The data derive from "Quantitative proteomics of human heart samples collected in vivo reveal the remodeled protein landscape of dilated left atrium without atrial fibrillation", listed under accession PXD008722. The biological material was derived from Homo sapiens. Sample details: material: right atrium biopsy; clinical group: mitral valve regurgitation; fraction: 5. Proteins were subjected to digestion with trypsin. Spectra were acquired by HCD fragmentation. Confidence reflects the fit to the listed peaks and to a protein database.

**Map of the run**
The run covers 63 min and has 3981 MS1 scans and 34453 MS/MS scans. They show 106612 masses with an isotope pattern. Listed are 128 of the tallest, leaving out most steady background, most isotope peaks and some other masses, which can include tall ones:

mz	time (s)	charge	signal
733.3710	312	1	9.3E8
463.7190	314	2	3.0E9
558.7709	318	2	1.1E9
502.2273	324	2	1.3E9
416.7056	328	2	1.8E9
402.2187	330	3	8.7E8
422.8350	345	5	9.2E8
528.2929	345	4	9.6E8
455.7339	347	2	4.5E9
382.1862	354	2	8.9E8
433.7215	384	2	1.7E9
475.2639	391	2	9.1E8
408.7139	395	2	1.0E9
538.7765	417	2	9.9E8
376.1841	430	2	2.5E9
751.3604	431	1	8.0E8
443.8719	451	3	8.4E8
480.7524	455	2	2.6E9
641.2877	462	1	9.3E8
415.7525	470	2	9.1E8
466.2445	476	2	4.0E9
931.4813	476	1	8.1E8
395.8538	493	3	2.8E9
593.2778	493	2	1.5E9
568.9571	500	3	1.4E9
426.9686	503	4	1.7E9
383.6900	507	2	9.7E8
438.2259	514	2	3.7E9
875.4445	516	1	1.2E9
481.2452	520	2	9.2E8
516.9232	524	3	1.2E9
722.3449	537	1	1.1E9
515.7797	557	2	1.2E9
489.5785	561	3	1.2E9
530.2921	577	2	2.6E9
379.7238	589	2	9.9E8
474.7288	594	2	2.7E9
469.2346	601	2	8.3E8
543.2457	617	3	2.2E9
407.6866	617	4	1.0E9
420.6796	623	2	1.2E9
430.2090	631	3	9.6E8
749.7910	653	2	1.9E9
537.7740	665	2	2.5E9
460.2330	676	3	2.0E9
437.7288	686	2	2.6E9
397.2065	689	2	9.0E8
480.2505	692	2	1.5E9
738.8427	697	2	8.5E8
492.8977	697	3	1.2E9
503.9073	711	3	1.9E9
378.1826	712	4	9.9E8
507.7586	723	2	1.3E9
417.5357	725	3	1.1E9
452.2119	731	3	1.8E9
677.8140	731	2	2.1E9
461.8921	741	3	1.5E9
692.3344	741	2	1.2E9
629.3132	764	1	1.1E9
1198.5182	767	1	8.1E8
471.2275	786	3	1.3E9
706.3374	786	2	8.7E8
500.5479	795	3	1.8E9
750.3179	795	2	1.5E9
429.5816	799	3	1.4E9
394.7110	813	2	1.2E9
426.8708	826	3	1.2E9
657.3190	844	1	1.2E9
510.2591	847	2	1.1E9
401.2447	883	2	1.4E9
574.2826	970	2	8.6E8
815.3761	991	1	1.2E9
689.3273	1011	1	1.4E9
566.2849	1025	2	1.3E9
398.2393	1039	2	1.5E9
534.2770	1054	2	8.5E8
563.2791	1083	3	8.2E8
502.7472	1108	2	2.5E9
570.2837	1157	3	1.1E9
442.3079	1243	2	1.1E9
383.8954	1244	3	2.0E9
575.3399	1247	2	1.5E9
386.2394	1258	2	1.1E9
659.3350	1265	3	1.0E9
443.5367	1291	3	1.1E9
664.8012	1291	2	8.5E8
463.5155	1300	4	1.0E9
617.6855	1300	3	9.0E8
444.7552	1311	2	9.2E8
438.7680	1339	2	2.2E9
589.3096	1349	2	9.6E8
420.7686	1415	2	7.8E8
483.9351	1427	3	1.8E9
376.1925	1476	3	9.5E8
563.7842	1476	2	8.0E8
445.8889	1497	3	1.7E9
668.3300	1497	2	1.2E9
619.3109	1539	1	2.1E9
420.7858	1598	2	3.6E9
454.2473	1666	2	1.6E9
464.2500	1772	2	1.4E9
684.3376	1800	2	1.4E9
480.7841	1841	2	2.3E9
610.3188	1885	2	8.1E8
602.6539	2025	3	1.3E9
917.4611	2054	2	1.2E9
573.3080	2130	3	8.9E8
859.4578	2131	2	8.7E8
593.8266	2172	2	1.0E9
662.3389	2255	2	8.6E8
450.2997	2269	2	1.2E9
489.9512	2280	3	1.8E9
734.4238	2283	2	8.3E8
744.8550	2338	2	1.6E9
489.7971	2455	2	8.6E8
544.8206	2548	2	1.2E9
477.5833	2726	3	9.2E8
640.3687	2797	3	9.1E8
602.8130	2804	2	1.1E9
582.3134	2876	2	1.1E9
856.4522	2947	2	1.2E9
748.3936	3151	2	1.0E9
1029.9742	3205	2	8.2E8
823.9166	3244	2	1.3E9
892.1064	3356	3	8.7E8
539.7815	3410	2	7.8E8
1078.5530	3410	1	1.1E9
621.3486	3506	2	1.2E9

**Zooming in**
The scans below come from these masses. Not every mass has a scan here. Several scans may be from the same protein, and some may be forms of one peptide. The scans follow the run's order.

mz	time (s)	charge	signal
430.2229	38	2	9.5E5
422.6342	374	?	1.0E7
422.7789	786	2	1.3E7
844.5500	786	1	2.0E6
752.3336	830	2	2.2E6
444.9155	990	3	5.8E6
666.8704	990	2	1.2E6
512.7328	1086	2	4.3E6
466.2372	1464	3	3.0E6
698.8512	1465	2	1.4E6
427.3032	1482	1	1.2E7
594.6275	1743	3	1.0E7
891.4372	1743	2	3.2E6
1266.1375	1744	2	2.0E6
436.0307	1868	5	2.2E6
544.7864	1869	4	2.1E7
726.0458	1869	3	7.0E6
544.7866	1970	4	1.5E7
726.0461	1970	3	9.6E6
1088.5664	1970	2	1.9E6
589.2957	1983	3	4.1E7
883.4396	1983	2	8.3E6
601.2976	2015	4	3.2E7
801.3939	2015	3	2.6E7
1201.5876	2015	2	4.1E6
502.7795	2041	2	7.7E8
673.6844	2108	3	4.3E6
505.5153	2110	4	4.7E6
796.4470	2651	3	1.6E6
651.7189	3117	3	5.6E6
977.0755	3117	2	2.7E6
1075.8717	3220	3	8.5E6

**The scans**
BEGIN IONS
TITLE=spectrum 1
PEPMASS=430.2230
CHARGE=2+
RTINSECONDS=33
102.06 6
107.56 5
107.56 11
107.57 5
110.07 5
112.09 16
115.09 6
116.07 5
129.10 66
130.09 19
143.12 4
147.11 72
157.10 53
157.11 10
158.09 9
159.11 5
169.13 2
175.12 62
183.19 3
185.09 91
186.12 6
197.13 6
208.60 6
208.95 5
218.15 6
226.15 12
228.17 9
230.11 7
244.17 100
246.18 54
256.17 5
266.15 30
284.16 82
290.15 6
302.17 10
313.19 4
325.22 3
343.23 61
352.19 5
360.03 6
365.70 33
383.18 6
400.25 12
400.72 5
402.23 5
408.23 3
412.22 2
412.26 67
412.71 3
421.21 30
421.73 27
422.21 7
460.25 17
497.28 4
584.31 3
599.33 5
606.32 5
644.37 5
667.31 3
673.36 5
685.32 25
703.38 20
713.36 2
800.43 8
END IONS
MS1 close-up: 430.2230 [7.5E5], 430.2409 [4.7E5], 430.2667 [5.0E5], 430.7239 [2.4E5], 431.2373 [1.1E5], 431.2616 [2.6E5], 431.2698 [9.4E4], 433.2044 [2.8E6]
Interpreted peaks: y1 175.12, y2 290.15, y4 460.25, y6^2+ 365.70, b6 685.32, y1-18 157.11, y1-17 158.09, y5-17 599.33, y6-17 713.36, b6-18 667.31, a1 102.06, prec-18^2+ 421.21, imm R-17 112.09
Candidate: ENRGLDR
P(correct): 0.90
From: Hexokinase-1 (HK1, P19367)

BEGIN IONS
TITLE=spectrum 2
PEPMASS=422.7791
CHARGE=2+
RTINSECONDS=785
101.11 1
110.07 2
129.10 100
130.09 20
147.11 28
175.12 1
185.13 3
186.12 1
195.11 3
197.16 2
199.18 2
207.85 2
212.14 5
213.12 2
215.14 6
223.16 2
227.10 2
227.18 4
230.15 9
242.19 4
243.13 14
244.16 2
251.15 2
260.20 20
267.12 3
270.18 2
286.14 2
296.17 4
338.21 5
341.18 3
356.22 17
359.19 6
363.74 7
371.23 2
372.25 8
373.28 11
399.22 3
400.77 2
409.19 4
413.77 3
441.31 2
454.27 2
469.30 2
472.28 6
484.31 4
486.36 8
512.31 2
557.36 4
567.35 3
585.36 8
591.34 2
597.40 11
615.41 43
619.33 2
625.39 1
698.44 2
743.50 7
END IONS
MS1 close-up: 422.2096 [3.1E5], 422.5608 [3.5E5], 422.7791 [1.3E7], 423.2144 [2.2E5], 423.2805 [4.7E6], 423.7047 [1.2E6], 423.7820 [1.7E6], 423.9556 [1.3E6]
Interpreted peaks: y1 147.11, y2 260.20, y3 373.28, y4 486.36, y5 615.41, y6 743.50, y6^2+ 372.25, b2 230.15, b3 359.19, b4 472.28, b5 585.36, b6 698.44, y1-18 129.10, y1-17 130.09, y2-18 242.19, y5-18 597.40, y6-17^2+ 363.74, b2-18 212.14, b2-17 213.12, b3-18 341.18, b4-18 454.27, b5-18 567.35, a5 557.36, prec-18^2+ 413.77, int IL-28 199.18, int EI-28 215.14, int IL 227.18, int EI 243.13, int EIL-18 338.21, int EIL 356.22, int KEI 371.23, int EILL 469.30, int KEIL 484.31, imm K 101.11
Candidate: TKEILLK
P(correct): 0.98
From: NADH dehydrogenase [ubiquinone] flavoprotein 1, mitochondrial (NDUFV1, P49821) (or a close relative)

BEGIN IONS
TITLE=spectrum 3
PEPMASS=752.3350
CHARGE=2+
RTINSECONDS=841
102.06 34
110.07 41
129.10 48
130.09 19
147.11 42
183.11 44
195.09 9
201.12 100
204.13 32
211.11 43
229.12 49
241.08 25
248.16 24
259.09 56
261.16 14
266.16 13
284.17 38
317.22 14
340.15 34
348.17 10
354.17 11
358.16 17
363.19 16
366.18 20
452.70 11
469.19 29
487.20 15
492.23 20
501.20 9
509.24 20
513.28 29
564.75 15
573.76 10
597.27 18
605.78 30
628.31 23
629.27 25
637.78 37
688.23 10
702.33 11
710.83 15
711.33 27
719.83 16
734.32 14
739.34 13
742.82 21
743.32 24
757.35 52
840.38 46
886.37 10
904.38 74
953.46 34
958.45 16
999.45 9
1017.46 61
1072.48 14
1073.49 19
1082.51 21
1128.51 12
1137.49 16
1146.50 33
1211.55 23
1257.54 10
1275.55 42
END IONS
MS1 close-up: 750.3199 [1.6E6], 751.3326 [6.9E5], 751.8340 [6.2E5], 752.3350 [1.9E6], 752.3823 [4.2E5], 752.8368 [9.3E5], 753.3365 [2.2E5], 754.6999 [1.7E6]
Interpreted peaks: y1 147.11, y2 284.17, y4 513.28, y5 628.31, y6 757.35, y7 904.38, y7^2+ 452.70, y8 1017.46, y8^2+ 509.24, y9 1146.50, y9^2+ 573.76, y10 1275.55, b2 229.12, b3 358.16, b4 487.20, y1-18 129.10, y1-17 130.09, y2-18 266.16, y6-18 739.34, y7-64 840.38, y7-18 886.37, y8-64 953.46, y8-18 999.45, y9-64 1082.51, y9-18 1128.51, y9-18^2+ 564.75, y10-64 1211.55, y10-18 1257.54, y10-18^2+ 629.27, b2-18 211.11, b3-18 340.15, b4-18 469.19, a1 102.06, a2 201.12, prec-18^2+ 743.32, int EE-18 241.08, int EE 259.09, imm H 110.07
Candidate: EVEELM(ox)EDTQHK
P(correct): 0.99
From: Dickkopf-related protein 3 (DKK3, Q9UBP4)

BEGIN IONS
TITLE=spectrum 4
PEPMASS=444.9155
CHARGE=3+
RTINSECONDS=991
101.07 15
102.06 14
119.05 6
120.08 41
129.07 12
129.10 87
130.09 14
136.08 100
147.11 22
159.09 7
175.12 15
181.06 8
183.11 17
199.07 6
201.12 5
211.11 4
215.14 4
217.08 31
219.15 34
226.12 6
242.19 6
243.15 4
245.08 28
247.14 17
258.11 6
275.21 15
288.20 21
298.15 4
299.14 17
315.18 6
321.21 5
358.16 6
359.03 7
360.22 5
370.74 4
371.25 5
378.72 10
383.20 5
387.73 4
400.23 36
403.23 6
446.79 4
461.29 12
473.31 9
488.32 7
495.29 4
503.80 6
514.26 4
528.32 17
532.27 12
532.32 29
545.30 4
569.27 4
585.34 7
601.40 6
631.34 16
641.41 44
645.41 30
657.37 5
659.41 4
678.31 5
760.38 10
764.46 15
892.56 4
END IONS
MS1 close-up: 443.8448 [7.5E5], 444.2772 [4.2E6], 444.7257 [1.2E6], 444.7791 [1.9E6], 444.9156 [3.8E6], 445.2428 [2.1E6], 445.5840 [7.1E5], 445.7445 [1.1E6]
Interpreted peaks: y1 147.11, y2 275.21, y4 488.32, y5 601.40, y6 764.46, y7 892.56, y7^2+ 446.79, y8^2+ 503.80, y9^2+ 585.34, b4 569.27, y1-18 129.10, y1-17 130.09, y8-17^2+ 495.29, b5-17^2+ 358.16, a2 299.14, imm Y 136.08
Candidate: YYNKYINVKK
P(correct): 0.99
From: ATP synthase F(0) complex subunit f, mitochondrial (ATP5MF, P56134)

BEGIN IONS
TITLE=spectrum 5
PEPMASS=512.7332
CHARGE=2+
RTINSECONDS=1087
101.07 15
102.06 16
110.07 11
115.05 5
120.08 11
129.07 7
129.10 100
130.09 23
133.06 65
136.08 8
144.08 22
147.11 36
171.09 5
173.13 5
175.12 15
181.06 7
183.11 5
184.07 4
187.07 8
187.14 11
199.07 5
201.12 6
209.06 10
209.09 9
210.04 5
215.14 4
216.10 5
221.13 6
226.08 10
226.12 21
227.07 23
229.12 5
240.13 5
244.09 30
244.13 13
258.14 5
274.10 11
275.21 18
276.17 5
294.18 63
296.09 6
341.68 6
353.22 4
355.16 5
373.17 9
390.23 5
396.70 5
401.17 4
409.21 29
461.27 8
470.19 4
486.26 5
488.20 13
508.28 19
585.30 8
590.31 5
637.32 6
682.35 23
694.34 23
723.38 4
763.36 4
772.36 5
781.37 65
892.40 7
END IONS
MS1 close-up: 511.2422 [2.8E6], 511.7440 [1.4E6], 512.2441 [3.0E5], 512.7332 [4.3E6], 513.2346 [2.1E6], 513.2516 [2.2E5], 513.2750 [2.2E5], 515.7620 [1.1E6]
Interpreted peaks: y1 147.11, y2 294.18, y3 409.21, y4 508.28, y5 637.32, y6 694.34, y7 781.37, b2 244.09, y1-18 129.10, y1-17 130.09, y2-18 276.17, y7-18 763.36, y8-17 892.40, b2-18 226.08, b2-17 227.07, a2 216.10, int SGE 274.10, int SGEV 373.17, int GEVD 401.17, imm Q 101.07, imm E 102.06, imm F 120.08
Candidate: DQSGEVDFK
P(correct): 0.99
From: Phosphorylase b kinase regulatory subunit alpha, skeletal muscle isoform (PHKA1, P46020)

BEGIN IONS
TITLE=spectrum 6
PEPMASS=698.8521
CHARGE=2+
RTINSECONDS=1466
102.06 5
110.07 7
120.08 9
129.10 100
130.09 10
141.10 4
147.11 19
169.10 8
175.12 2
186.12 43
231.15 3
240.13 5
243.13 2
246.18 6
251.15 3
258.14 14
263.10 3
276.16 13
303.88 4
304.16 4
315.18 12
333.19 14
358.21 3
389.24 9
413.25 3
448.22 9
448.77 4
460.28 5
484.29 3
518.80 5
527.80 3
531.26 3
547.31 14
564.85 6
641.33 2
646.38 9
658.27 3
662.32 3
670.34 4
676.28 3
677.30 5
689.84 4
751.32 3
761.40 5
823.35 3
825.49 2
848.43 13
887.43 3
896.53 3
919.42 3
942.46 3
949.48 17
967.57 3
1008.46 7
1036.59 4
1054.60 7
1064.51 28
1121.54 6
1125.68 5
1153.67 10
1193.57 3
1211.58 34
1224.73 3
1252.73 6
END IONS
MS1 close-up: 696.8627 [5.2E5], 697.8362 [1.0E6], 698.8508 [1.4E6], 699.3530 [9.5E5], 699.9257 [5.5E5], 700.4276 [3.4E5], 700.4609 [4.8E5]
Interpreted peaks: y1 147.11, y2 276.16, y3 389.24, y4 460.28, y5 547.31, y6 646.38, y7 761.40, y8 848.43, y9 949.48, y10 1064.51, y11 1211.58, y12^2+ 670.34, b2 186.12, b3 333.19, b4 448.22, b7 751.32, b10 1008.46, b11 1121.54, y1-18 129.10, y1-17 130.09, y2-18 258.14, y11-18 1193.57, b2-17 169.10, b3-18 315.18, b5-18 531.26, b9-18 919.42, prec-18^2+ 689.84, int IE 243.13, int FN(deam) 263.10, imm E 102.06, imm F 120.08
Candidate: GKFN(deam)TSDVSAIEK
P(correct): 0.99
From: Hexokinase-1 (HK1, P19367)

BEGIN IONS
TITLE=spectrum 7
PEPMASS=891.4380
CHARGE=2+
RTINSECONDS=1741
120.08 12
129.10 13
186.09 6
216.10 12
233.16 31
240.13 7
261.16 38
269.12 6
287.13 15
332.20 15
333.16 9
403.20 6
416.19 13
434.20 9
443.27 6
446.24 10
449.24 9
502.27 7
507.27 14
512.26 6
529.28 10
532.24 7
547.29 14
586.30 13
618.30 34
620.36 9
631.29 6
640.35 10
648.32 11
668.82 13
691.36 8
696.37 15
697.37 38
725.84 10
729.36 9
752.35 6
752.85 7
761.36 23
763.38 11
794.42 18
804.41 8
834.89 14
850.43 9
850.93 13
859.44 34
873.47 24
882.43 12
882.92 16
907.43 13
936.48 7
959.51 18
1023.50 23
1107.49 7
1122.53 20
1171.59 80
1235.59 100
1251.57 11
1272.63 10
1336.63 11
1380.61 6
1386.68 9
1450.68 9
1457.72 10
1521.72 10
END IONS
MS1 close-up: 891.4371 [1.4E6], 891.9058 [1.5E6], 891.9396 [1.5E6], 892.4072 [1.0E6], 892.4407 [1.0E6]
Interpreted peaks: y4 507.27, y5 620.36, y8 936.48, y9 1023.50, y9^2+ 512.26, y11 1235.59, y11^2+ 618.30, y12 1336.63, y12^2+ 668.82, y13 1450.68, y13^2+ 725.84, y14 1521.72, y14^2+ 761.36, y15^2+ 834.89, b2 261.16, b3 332.20, b4 446.24, b5 547.29, y1-18 129.10, y4-64 443.27, y9-64 959.51, y11-64 1171.59, y11-64^2+ 586.30, y12-64 1272.63, y13-64 1386.68, y14-64 1457.72, y14-64^2+ 729.36, y14-18^2+ 752.35, y14-17^2+ 752.85, b5-18 529.28, a2 233.16, prec-64^2+ 859.44, prec-18^2+ 882.43, prec-17^2+ 882.92, int AN 186.09, int NT 216.10, int ANT-18 269.12, int ANT 287.13, int FAN 333.16, int FANT 434.20, imm F 120.08
Candidate: IFANTPDSGC(cam)VLGM(ox)RK
P(correct): 0.99
From: ATP-dependent 6-phosphofructokinase, muscle type (PFKM, P08237)

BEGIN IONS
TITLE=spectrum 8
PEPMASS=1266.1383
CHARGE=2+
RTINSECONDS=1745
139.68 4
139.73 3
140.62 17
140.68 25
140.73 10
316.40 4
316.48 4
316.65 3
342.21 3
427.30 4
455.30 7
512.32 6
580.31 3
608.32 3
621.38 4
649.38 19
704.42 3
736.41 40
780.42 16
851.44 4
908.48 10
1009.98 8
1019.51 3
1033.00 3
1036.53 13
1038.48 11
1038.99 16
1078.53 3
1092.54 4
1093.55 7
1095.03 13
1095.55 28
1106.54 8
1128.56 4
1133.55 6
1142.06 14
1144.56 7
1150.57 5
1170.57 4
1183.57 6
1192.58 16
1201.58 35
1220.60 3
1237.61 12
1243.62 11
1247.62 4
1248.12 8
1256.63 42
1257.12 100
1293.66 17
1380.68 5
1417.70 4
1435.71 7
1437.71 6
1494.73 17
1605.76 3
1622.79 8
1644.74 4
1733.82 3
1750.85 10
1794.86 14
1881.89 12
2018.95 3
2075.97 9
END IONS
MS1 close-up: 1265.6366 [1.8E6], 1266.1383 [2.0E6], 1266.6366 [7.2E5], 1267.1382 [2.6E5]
Interpreted peaks: y5 580.31, y6 736.41, y7 851.44, y9 1095.55, y11 1293.66, y12 1380.68, y13 1437.71, y14 1494.73, y15 1622.79, y16 1750.85, y17 1881.89, y18 2018.95, y18^2+ 1009.98, y19 2075.97, y19^2+ 1038.48, y20^2+ 1095.03, y21^2+ 1144.56, y22^2+ 1201.58, b3 342.21, b4 455.30, b5 512.32, b6 649.38, b7 780.42, b8 908.48, b9 1036.53, b10 1093.55, b11 1150.57, b12 1237.61, b14 1435.71, b17 1794.86, b19^2+ 1033.00, b20^2+ 1106.54, b21^2+ 1142.06, b22^2+ 1192.58, y9-17 1078.53, y15-17 1605.76, y16-17 1733.82, b9-17 1019.51, b11-17 1133.55, b14-18 1417.70, b22-18^2+ 1183.57, a4 427.30, a6 621.38, prec-18^2+ 1256.63, prec-17^2+ 1257.12, y19^2+ iso1 1038.99
Candidate: KNVLGHMQQGGSPTPFDRNFATK as its M+1 isotope
P(correct): 0.99
From: ATP-dependent 6-phosphofructokinase, muscle type (PFKM, P08237)

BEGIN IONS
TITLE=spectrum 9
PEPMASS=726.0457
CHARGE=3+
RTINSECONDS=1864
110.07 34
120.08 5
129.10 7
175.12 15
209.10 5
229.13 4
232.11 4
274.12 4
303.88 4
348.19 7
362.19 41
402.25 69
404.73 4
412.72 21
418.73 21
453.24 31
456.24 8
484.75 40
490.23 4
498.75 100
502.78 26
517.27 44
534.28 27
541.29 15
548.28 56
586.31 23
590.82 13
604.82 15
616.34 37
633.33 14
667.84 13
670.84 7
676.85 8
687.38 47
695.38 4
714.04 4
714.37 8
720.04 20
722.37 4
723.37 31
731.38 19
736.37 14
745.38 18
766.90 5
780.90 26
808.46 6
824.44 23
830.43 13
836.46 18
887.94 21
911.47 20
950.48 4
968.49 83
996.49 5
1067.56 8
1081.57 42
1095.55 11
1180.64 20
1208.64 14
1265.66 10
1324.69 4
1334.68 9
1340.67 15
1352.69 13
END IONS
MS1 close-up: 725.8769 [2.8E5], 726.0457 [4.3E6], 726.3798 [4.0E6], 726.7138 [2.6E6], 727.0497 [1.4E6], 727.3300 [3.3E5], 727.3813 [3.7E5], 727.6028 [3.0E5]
Interpreted peaks: y1 175.12, y4 402.25, y5 517.27, y6 616.34, y7 687.38, y8 824.44, y8^2+ 412.72, y9 911.47, y9^2+ 456.24, y10 968.49, y10^2+ 484.75, y11 1081.57, y11^2+ 541.29, y12 1180.64, y12^2+ 590.82, y13 1340.67, y13^2+ 670.84, b5 586.31, b6 723.37, b6^2+ 362.19, b7 836.46, b7^2+ 418.73, b8 996.49, b8^2+ 498.75, b9 1095.55, b9^2+ 548.28, b10 1208.64, b10^2+ 604.82, b11 1265.66, b11^2+ 633.33, b12 1352.69, b12^2+ 676.85, b13^2+ 745.38, b14^2+ 780.90, b15^2+ 830.43, b16^2+ 887.94, y2-17 229.13, y10-18 950.48, b8-17^2+ 490.23, b12-18 1334.68, b12-18^2+ 667.84, b13-18^2+ 736.37, a6 695.38, a7 808.46, a9 1067.56, a12 1324.69, prec-18^3+ 720.04, int AH 209.10, int LC(cam) 274.12, imm H 110.07
Candidate: RINMAHLC(cam)VIGSHAVN(deam)GVAR
P(correct): 0.99
From: Glycogen phosphorylase, brain form (PYGB, P11216)

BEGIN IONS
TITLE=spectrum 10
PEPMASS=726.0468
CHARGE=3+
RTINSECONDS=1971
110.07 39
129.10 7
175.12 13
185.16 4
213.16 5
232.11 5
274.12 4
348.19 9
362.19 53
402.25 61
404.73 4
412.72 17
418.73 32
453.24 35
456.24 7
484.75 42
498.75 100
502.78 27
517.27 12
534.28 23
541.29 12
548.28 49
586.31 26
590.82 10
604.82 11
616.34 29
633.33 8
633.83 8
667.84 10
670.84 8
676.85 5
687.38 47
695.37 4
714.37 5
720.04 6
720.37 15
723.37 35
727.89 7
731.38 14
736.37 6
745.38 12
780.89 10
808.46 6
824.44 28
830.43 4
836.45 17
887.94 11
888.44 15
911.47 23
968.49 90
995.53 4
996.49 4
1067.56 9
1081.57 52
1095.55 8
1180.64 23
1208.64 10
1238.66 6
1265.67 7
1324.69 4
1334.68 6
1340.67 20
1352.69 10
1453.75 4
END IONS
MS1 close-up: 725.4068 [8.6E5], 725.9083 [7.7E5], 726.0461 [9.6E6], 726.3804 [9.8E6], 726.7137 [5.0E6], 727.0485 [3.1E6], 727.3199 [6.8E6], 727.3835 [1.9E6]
The same precursor as scan 9, but 2 min later. Shared peaks include scan 9's y10, y10^2+, y11, y11^2+, y12, y12^2+, y13 and y13^2+.
Interpreted peaks: y1 175.12, y4 402.25, y5 517.27, y6 616.34, y7 687.38, y8 824.44, y8^2+ 412.72, y9 911.47, y9^2+ 456.24, y10 968.49, y10^2+ 484.75, y11 1081.57, y11^2+ 541.29, y12 1180.64, y12^2+ 590.82, y13 1340.67, y13^2+ 670.84, y14 1453.75, b5 586.31, b6 723.37, b6^2+ 362.19, b7 836.45, b7^2+ 418.73, b8 996.49, b8^2+ 498.75, b9 1095.55, b9^2+ 548.28, b10 1208.64, b10^2+ 604.82, b11 1265.67, b11^2+ 633.33, b12 1352.69, b12^2+ 676.85, b13^2+ 745.38, b14^2+ 780.89, b15^2+ 830.43, b16^2+ 887.94, y17-17^2+ 888.44, b12-18 1334.68, b12-18^2+ 667.84, b13-18^2+ 736.37, a6 695.37, a7 808.46, a9 1067.56, a12 1324.69, prec-18^3+ 720.04, prec-17^3+ 720.37, int VI-28 185.16, int VI 213.16, int LC(cam) 274.12, imm H 110.07, b11^2+ iso1 633.83
Candidate: RINMAHLC(cam)VIGSHAVN(deam)GVAR
P(correct): 0.99
From: Glycogen phosphorylase, brain form (PYGB, P11216)

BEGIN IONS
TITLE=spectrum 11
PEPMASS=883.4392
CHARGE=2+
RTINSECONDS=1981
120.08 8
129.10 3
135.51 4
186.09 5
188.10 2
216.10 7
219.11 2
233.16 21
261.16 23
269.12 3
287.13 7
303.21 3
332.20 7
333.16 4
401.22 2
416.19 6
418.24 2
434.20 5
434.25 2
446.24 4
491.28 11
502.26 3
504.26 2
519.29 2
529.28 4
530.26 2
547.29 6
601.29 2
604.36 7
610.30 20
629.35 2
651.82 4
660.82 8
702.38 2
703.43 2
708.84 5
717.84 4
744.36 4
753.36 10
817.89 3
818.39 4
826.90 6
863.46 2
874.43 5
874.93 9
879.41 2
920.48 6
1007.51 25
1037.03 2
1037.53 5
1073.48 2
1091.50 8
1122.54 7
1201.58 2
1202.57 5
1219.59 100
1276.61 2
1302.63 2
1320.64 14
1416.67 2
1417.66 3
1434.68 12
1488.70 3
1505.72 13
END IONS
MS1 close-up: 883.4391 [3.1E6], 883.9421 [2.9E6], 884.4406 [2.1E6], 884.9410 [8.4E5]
Relative to scan 7, this peptide measures about 16.00 Da lighter. Recurring here: that scan's b2, b3, b4 and b5. Moved by the same mass, divided by the ion's charge: scan 7's y4 to 491.28, y5 to 604.36, y8 to 920.48, y9 to 1007.51, y9^2+ to 504.26.
Interpreted peaks: y2 303.21, y3 434.25, y4 491.28, y5 604.36, y6 703.43, y7 863.46, y8 920.48, y9 1007.51, y9^2+ 504.26, y10 1122.54, y11 1219.59, y11^2+ 610.30, y12 1320.64, y12^2+ 660.82, y13 1434.68, y13^2+ 717.84, y14 1505.72, y14^2+ 753.36, y15^2+ 826.90, b2 261.16, b3 332.20, b4 446.24, b5 547.29, y1-18 129.10, y11-18 1201.58, y11-17 1202.57, y11-18^2+ 601.29, y12-18 1302.63, y12-18^2+ 651.82, y13-18 1416.67, y13-17 1417.66, y13-18^2+ 708.84, y14-17 1488.70, y14-18^2+ 744.36, y15-18^2+ 817.89, y15-17^2+ 818.39, b5-18 529.28, b5-17 530.26, a2 233.16, a4 418.24, a5 519.29, prec-18^2+ 874.43, prec-17^2+ 874.93, int AN 186.09, int NT-28 188.10, int NT 216.10, int FA 219.11, int ANT-18 269.12, int ANT 287.13, int FAN 333.16, int VLGM 401.22, int FANT 434.20, imm F 120.08
Candidate: IFANTPDSGC(cam)VLGMRK
P(correct): 0.99
From: ATP-dependent 6-phosphofructokinase, muscle type (PFKM, P08237)

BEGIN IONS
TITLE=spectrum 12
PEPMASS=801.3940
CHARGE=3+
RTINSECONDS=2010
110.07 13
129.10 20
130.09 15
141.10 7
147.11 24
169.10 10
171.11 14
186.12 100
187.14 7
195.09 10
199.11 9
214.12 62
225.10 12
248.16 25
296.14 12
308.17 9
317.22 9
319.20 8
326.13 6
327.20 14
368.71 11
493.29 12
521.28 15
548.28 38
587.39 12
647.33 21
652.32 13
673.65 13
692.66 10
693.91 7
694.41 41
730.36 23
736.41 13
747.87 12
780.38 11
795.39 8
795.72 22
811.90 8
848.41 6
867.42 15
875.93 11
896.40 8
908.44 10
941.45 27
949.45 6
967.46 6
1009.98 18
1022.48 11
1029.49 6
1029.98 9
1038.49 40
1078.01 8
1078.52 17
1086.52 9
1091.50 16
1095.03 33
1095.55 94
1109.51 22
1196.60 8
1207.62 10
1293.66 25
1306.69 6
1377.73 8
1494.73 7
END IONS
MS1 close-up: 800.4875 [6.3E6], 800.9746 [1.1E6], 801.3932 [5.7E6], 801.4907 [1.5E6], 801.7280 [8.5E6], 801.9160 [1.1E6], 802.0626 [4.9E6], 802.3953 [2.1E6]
Interpreted peaks: y1 147.11, y2 248.16, y3 319.20, y6 736.41, y6^2+ 368.71, y9 1095.55, y9^2+ 548.28, y10 1196.60, y11 1293.66, y11^2+ 647.33, y14 1494.73, y14^2+ 747.87, y15^2+ 811.90, y16^2+ 875.93, y17^2+ 941.45, y18^2+ 1009.98, y19^2+ 1038.49, y19^3+ 692.66, y20^2+ 1095.03, y20^3+ 730.36, b2 214.12, b3 327.20, b5 521.28, b6 652.32, b7 780.38, b8 908.44, b10 1022.48, b11 1109.51, b20^2+ 1078.01, y1-18 129.10, y1-17 130.09, y16-17^2+ 867.42, y19-18^2+ 1029.49, y19-17^2+ 1029.98, y20-17^2+ 1086.52, b11-18 1091.50, a2 186.12, a5 493.29, prec-18^3+ 795.39, prec-17^3+ 795.72, int LG 171.11, int GH 195.09, int PT 199.11, int LGH 308.17, int GHM 326.13, imm H 110.07, b20^2+ iso1 1078.52
Candidate: NVLGHMQQGGSPTPFDRNFATK
P(correct): 0.99
From: ATP-dependent 6-phosphofructokinase, muscle type (PFKM, P08237)

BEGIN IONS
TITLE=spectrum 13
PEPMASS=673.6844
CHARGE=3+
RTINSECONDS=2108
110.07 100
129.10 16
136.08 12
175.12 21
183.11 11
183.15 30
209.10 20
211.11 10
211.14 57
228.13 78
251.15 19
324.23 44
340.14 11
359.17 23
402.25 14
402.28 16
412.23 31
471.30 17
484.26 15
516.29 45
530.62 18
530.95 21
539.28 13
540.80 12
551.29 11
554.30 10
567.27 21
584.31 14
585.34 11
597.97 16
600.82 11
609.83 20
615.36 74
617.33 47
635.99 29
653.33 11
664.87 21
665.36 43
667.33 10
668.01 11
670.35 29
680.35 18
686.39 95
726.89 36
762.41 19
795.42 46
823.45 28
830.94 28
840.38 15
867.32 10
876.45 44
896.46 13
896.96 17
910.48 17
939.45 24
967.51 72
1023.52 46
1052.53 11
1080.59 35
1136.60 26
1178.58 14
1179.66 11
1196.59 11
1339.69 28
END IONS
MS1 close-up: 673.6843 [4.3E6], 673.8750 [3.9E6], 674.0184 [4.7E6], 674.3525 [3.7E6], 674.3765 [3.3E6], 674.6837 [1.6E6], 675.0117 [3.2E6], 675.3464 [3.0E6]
Interpreted peaks: y1 175.12, y4 402.25, y5 516.29, y6 615.36, y7 686.39, y8 823.45, y8^2+ 412.23, y9 910.48, y10 967.51, y10^2+ 484.26, y11 1080.59, y11^2+ 540.80, y12 1179.66, y13 1339.69, y13^2+ 670.35, y14^2+ 726.89, y15^2+ 795.42, y16^2+ 830.94, y16^3+ 554.30, y17^2+ 896.46, y17^3+ 597.97, y18^3+ 635.99, b2 228.13, b3 359.17, b5 567.27, b6 680.35, b7 840.38, b8 939.45, b9 1052.53, b11 1196.59, b12^2+ 667.33, b2-17 211.11, b11-18 1178.58, a5 539.28, prec-17^3+ 668.01, int AH 209.10, int HL 251.15, int MAH 340.14, imm H 110.07, y17^2+ iso1 896.96
Candidate: INMAHLC(cam)VIGSHAVNGVAR
P(correct): 0.99
From: Glycogen phosphorylase, brain form (PYGB, P11216)

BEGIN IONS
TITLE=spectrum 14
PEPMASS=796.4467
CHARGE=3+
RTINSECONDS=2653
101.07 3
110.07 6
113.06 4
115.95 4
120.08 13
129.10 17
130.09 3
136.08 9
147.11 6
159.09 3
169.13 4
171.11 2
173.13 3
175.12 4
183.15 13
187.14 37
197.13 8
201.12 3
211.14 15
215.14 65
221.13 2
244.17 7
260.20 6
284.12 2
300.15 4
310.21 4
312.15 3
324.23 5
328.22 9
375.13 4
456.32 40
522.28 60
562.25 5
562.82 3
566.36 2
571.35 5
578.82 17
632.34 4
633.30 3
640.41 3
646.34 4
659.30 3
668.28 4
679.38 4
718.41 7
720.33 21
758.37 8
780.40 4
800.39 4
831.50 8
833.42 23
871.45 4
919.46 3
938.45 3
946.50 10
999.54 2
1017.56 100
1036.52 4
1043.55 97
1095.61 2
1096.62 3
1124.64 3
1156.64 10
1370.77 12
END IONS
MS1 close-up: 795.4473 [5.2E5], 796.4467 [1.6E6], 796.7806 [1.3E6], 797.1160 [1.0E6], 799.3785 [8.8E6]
Interpreted peaks: -
Candidate: not identified

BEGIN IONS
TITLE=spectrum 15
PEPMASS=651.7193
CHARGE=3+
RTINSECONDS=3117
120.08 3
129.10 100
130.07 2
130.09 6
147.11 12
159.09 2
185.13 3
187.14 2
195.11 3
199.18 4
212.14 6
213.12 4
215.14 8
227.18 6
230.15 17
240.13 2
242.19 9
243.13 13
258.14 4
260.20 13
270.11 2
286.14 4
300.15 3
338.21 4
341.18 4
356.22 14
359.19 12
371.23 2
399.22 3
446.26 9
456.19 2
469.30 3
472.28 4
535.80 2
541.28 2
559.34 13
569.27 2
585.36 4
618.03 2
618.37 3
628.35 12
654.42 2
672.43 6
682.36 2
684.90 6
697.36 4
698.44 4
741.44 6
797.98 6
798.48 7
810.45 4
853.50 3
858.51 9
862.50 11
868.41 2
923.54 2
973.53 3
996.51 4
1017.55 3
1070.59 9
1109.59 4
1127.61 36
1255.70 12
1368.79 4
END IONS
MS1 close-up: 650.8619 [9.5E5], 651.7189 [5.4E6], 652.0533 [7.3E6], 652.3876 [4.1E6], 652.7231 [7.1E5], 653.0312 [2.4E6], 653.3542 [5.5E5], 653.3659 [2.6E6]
Relative to scan 2, the neutral mass is about 1108.59 Da heavier. Shared peaks include that scan's b2, b3, b4, b5, b6, y1 and y2.
Interpreted peaks: y1 147.11, y2 260.20, y4 446.26, y5 559.34, y6 672.43, y7 858.51, y8 973.53, y9 1070.59, y9^2+ 535.80, y10 1127.61, y11 1255.70, y11^2+ 628.35, y12 1368.79, y12^2+ 684.90, y13^2+ 741.44, y14^2+ 797.98, y15^2+ 862.50, y16^3+ 618.03, b2 230.15, b3 359.19, b4 472.28, b5 585.36, b6 698.44, y1-18 129.10, y1-17 130.09, y2-18 242.19, y3-18 371.23, y6-18 654.42, y10-18 1109.59, y15-18^2+ 853.50, b2-18 212.14, b2-17 213.12, b3-18 341.18, int IL-28 199.18, int EI-28 215.14, int IL 227.18, int KE-18 240.13, int EI 243.13, int KE 258.14, int GPD 270.11, int LGE 300.15, int EIL-18 338.21, int EIL 356.22, int GPDW 456.19, int EILL 469.30, int PDWILG 682.36, imm W 159.09, y16^3+ iso1 618.37, y14^2+ iso1 798.48
Candidate: TKEILLKGPDWILGEIK
P(correct): 0.99
From: NADH dehydrogenase [ubiquinone] flavoprotein 1, mitochondrial (NDUFV1, P49821)

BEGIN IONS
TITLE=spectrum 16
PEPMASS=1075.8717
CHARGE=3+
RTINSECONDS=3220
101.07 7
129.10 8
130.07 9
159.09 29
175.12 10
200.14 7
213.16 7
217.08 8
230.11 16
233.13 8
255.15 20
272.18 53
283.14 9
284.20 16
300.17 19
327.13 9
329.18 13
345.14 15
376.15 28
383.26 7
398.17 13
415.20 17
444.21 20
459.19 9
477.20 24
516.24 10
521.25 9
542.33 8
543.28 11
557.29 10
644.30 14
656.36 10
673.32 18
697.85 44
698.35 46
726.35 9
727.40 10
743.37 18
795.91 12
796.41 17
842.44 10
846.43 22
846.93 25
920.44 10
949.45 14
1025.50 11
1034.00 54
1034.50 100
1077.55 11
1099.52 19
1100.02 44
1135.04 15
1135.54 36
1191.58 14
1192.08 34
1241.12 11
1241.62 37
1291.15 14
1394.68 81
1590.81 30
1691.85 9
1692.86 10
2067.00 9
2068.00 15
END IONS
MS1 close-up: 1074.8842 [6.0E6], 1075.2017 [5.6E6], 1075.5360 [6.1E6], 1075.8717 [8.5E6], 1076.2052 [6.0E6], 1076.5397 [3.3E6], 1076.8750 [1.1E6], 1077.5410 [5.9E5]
Interpreted peaks: y1 175.12, y4 521.25, y8 949.45, y9 1077.55, y12 1394.68, y12^2+ 697.85, y14 1590.81, y14^2+ 795.91, y15 1691.85, y15^2+ 846.43, y18 2067.00, y18^2+ 1034.00, y19^2+ 1099.52, y20^2+ 1135.04, y21^2+ 1191.58, y22^2+ 1241.12, b2 300.17, b3 415.20, b4 516.24, b5 644.30, b6 743.37, b7 842.44, y18-17^2+ 1025.50, b6-17 726.35, a2 272.18, int VL 213.16, int DT 217.08, int TQ 230.11, int VLA 284.20, int DTQ-18 327.13, int TQV 329.18, int DTQ 345.14, int PYD 376.15, int VVLA 383.26, int DTQV 444.21, int PYDT 477.20, int PYDTPV 673.32, imm Q 101.07, imm W 159.09, y12^2+ iso1 698.35, y14^2+ iso1 796.41, y15^2+ iso1 846.93, y18^2+ iso1 1034.50, y19^2+ iso1 1100.02, y20^2+ iso1 1135.54, y21^2+ iso1 1192.08, y22^2+ iso1 1241.62, y15 iso1 1692.86, y18 iso1 2068.00
Candidate: WLDTQVVLAMPYDTPVPGYKNNTVNTMR as its M+2 isotope
P(correct): 0.99
From: Glycogen phosphorylase, brain form (PYGB, P11216)

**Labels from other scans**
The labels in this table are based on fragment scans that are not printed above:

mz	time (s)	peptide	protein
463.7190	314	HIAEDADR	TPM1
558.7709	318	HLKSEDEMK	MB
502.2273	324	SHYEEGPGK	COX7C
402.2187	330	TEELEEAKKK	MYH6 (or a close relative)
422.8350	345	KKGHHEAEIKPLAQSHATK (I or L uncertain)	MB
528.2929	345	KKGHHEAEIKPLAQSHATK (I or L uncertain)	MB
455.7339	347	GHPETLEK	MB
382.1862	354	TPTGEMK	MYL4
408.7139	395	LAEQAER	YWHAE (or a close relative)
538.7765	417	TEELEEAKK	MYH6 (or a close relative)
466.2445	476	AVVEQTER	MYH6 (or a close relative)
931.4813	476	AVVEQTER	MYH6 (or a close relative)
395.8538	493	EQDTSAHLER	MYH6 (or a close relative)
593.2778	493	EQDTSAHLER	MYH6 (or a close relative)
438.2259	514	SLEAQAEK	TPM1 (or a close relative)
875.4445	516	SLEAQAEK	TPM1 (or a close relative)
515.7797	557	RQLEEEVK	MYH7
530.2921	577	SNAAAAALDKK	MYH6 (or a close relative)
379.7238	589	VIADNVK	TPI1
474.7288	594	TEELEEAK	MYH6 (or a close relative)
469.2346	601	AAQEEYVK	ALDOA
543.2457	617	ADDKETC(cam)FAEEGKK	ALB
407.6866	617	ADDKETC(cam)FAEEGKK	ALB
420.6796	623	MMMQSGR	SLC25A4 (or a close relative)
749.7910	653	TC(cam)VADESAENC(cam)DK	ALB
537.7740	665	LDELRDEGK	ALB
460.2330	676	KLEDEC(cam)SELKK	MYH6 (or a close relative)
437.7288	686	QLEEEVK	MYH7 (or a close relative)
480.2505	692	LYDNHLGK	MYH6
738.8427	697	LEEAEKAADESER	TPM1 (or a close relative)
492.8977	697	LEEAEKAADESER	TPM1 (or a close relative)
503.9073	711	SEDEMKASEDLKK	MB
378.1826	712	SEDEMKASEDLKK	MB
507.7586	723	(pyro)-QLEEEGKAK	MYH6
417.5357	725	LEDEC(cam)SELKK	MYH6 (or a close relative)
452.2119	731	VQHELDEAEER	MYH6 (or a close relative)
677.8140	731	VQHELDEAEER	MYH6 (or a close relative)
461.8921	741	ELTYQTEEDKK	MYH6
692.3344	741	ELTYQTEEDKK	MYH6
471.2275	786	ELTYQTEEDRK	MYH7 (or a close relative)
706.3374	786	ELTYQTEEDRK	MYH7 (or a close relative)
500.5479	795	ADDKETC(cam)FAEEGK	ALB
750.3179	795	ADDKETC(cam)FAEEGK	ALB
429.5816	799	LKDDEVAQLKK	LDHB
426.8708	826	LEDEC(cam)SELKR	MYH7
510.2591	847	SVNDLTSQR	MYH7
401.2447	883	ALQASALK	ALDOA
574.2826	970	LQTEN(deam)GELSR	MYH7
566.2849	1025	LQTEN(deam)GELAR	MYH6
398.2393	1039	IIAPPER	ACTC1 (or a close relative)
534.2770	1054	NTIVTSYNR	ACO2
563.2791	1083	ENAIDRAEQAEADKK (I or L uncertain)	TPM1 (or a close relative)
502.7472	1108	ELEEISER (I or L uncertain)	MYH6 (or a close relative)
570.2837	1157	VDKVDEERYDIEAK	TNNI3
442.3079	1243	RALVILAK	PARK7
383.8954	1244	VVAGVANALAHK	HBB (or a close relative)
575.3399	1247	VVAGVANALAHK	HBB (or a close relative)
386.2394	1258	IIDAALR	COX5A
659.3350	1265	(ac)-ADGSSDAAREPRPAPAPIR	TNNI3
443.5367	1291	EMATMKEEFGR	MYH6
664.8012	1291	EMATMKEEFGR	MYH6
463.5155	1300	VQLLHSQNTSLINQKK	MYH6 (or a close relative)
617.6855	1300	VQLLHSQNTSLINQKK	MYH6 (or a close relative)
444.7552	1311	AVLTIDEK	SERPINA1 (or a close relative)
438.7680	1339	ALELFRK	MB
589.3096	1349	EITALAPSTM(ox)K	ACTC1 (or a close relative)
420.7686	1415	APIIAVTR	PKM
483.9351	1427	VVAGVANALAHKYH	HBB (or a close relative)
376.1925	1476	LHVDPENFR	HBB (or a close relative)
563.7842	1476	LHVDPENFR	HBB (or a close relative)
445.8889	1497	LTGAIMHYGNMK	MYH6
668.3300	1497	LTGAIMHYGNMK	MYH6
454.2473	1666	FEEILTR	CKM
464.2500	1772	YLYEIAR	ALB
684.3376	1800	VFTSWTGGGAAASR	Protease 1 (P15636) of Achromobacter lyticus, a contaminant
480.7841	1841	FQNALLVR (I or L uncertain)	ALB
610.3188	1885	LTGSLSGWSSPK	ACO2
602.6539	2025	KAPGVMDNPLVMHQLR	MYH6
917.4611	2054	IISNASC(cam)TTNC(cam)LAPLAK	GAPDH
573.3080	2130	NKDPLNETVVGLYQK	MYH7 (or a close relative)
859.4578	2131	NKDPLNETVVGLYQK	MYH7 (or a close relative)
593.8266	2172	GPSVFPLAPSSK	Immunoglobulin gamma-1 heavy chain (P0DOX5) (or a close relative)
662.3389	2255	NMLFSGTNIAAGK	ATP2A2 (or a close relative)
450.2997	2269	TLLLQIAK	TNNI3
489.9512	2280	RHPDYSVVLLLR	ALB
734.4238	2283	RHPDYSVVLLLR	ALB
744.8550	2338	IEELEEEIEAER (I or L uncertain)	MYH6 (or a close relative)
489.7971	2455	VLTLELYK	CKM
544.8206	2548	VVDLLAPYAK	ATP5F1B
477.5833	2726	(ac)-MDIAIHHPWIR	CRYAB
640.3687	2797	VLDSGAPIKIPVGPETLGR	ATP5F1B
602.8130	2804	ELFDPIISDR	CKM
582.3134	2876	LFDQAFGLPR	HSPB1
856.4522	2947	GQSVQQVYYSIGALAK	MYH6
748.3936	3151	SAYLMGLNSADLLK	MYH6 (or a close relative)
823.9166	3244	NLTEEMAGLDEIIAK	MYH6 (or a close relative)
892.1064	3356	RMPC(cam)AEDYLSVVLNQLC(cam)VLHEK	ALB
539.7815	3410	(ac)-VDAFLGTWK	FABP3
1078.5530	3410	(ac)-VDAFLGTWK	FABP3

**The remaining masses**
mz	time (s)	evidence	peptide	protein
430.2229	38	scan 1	ENRGLDR	HK1
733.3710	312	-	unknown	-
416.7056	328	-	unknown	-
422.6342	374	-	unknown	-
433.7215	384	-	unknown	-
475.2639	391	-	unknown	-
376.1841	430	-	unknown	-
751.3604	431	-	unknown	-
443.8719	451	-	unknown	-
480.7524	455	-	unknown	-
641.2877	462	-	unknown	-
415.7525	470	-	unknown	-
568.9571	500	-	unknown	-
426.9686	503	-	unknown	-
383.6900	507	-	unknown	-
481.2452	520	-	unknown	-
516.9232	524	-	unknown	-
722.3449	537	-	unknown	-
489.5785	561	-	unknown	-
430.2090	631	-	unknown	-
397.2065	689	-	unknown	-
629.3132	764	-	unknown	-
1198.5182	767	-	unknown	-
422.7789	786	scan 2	TKEILLK	NDUFV1 (or a close relative)
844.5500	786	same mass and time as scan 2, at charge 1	TKEILLK	NDUFV1 (or a close relative)
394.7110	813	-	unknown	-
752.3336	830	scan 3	EVEELM(ox)EDTQHK	DKK3
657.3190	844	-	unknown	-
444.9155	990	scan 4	YYNKYINVKK	ATP5MF
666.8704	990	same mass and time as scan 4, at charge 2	YYNKYINVKK	ATP5MF
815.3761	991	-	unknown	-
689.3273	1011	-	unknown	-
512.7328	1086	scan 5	DQSGEVDFK	PHKA1
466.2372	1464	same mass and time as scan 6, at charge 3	GKFN(deam)TSDVSAIEK	HK1
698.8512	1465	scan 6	GKFN(deam)TSDVSAIEK	HK1
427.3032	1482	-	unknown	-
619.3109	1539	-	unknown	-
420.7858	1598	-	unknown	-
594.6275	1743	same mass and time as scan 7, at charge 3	IFANTPDSGC(cam)VLGM(ox)RK	PFKM
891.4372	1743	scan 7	IFANTPDSGC(cam)VLGM(ox)RK	PFKM
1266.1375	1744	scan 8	KNVLGHMQQGGSPTPFDRNFATK as its M+1 isotope	PFKM
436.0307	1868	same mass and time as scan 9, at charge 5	RINMAHLC(cam)VIGSHAVN(deam)GVAR	PYGB
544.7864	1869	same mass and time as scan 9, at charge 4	RINMAHLC(cam)VIGSHAVN(deam)GVAR	PYGB
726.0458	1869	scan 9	RINMAHLC(cam)VIGSHAVN(deam)GVAR	PYGB
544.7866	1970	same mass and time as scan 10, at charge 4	RINMAHLC(cam)VIGSHAVN(deam)GVAR	PYGB
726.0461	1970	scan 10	RINMAHLC(cam)VIGSHAVN(deam)GVAR	PYGB
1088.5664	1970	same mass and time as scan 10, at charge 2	RINMAHLC(cam)VIGSHAVN(deam)GVAR	PYGB
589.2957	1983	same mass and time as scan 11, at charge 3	IFANTPDSGC(cam)VLGMRK	PFKM
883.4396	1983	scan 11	IFANTPDSGC(cam)VLGMRK	PFKM
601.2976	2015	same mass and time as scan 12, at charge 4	NVLGHMQQGGSPTPFDRNFATK	PFKM
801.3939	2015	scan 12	NVLGHMQQGGSPTPFDRNFATK	PFKM
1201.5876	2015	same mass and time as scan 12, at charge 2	NVLGHMQQGGSPTPFDRNFATK	PFKM
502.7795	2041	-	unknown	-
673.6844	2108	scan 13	INMAHLC(cam)VIGSHAVNGVAR	PYGB
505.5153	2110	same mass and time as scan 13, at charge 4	INMAHLC(cam)VIGSHAVNGVAR	PYGB
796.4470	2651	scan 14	unknown	-
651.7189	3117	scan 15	TKEILLKGPDWILGEIK	NDUFV1
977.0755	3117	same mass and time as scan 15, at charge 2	TKEILLKGPDWILGEIK	NDUFV1
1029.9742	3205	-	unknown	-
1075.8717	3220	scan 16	WLDTQVVLAMPYDTPVPGYKNNTVNTMR as its M+2 isotope	PYGB
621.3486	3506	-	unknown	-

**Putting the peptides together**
- Scans 1 and 6: 2 peptides of Hexokinase-1 (HK1, P19367). These scans cover residues 332-344 and 847-853 of its 917 residues.
- Scans 2 and 15: 2 peptides of NADH dehydrogenase [ubiquinone] flavoprotein 1, mitochondrial (NDUFV1, P49821). These scans cover residues 65-81 of its 464 residues. 1 of the peptides could also come from a close relative.
- Scans 7, 8, 11 and 12: 3 peptides of ATP-dependent 6-phosphofructokinase, muscle type (PFKM, P08237). These scans cover residues 656-678 and 700-715 of its 780 residues.
- Scans 9, 10, 13 and 16: 3 peptides of Glycogen phosphorylase, brain form (PYGB, P11216). These scans cover residues 216-243 and 439-458 of its 843 residues.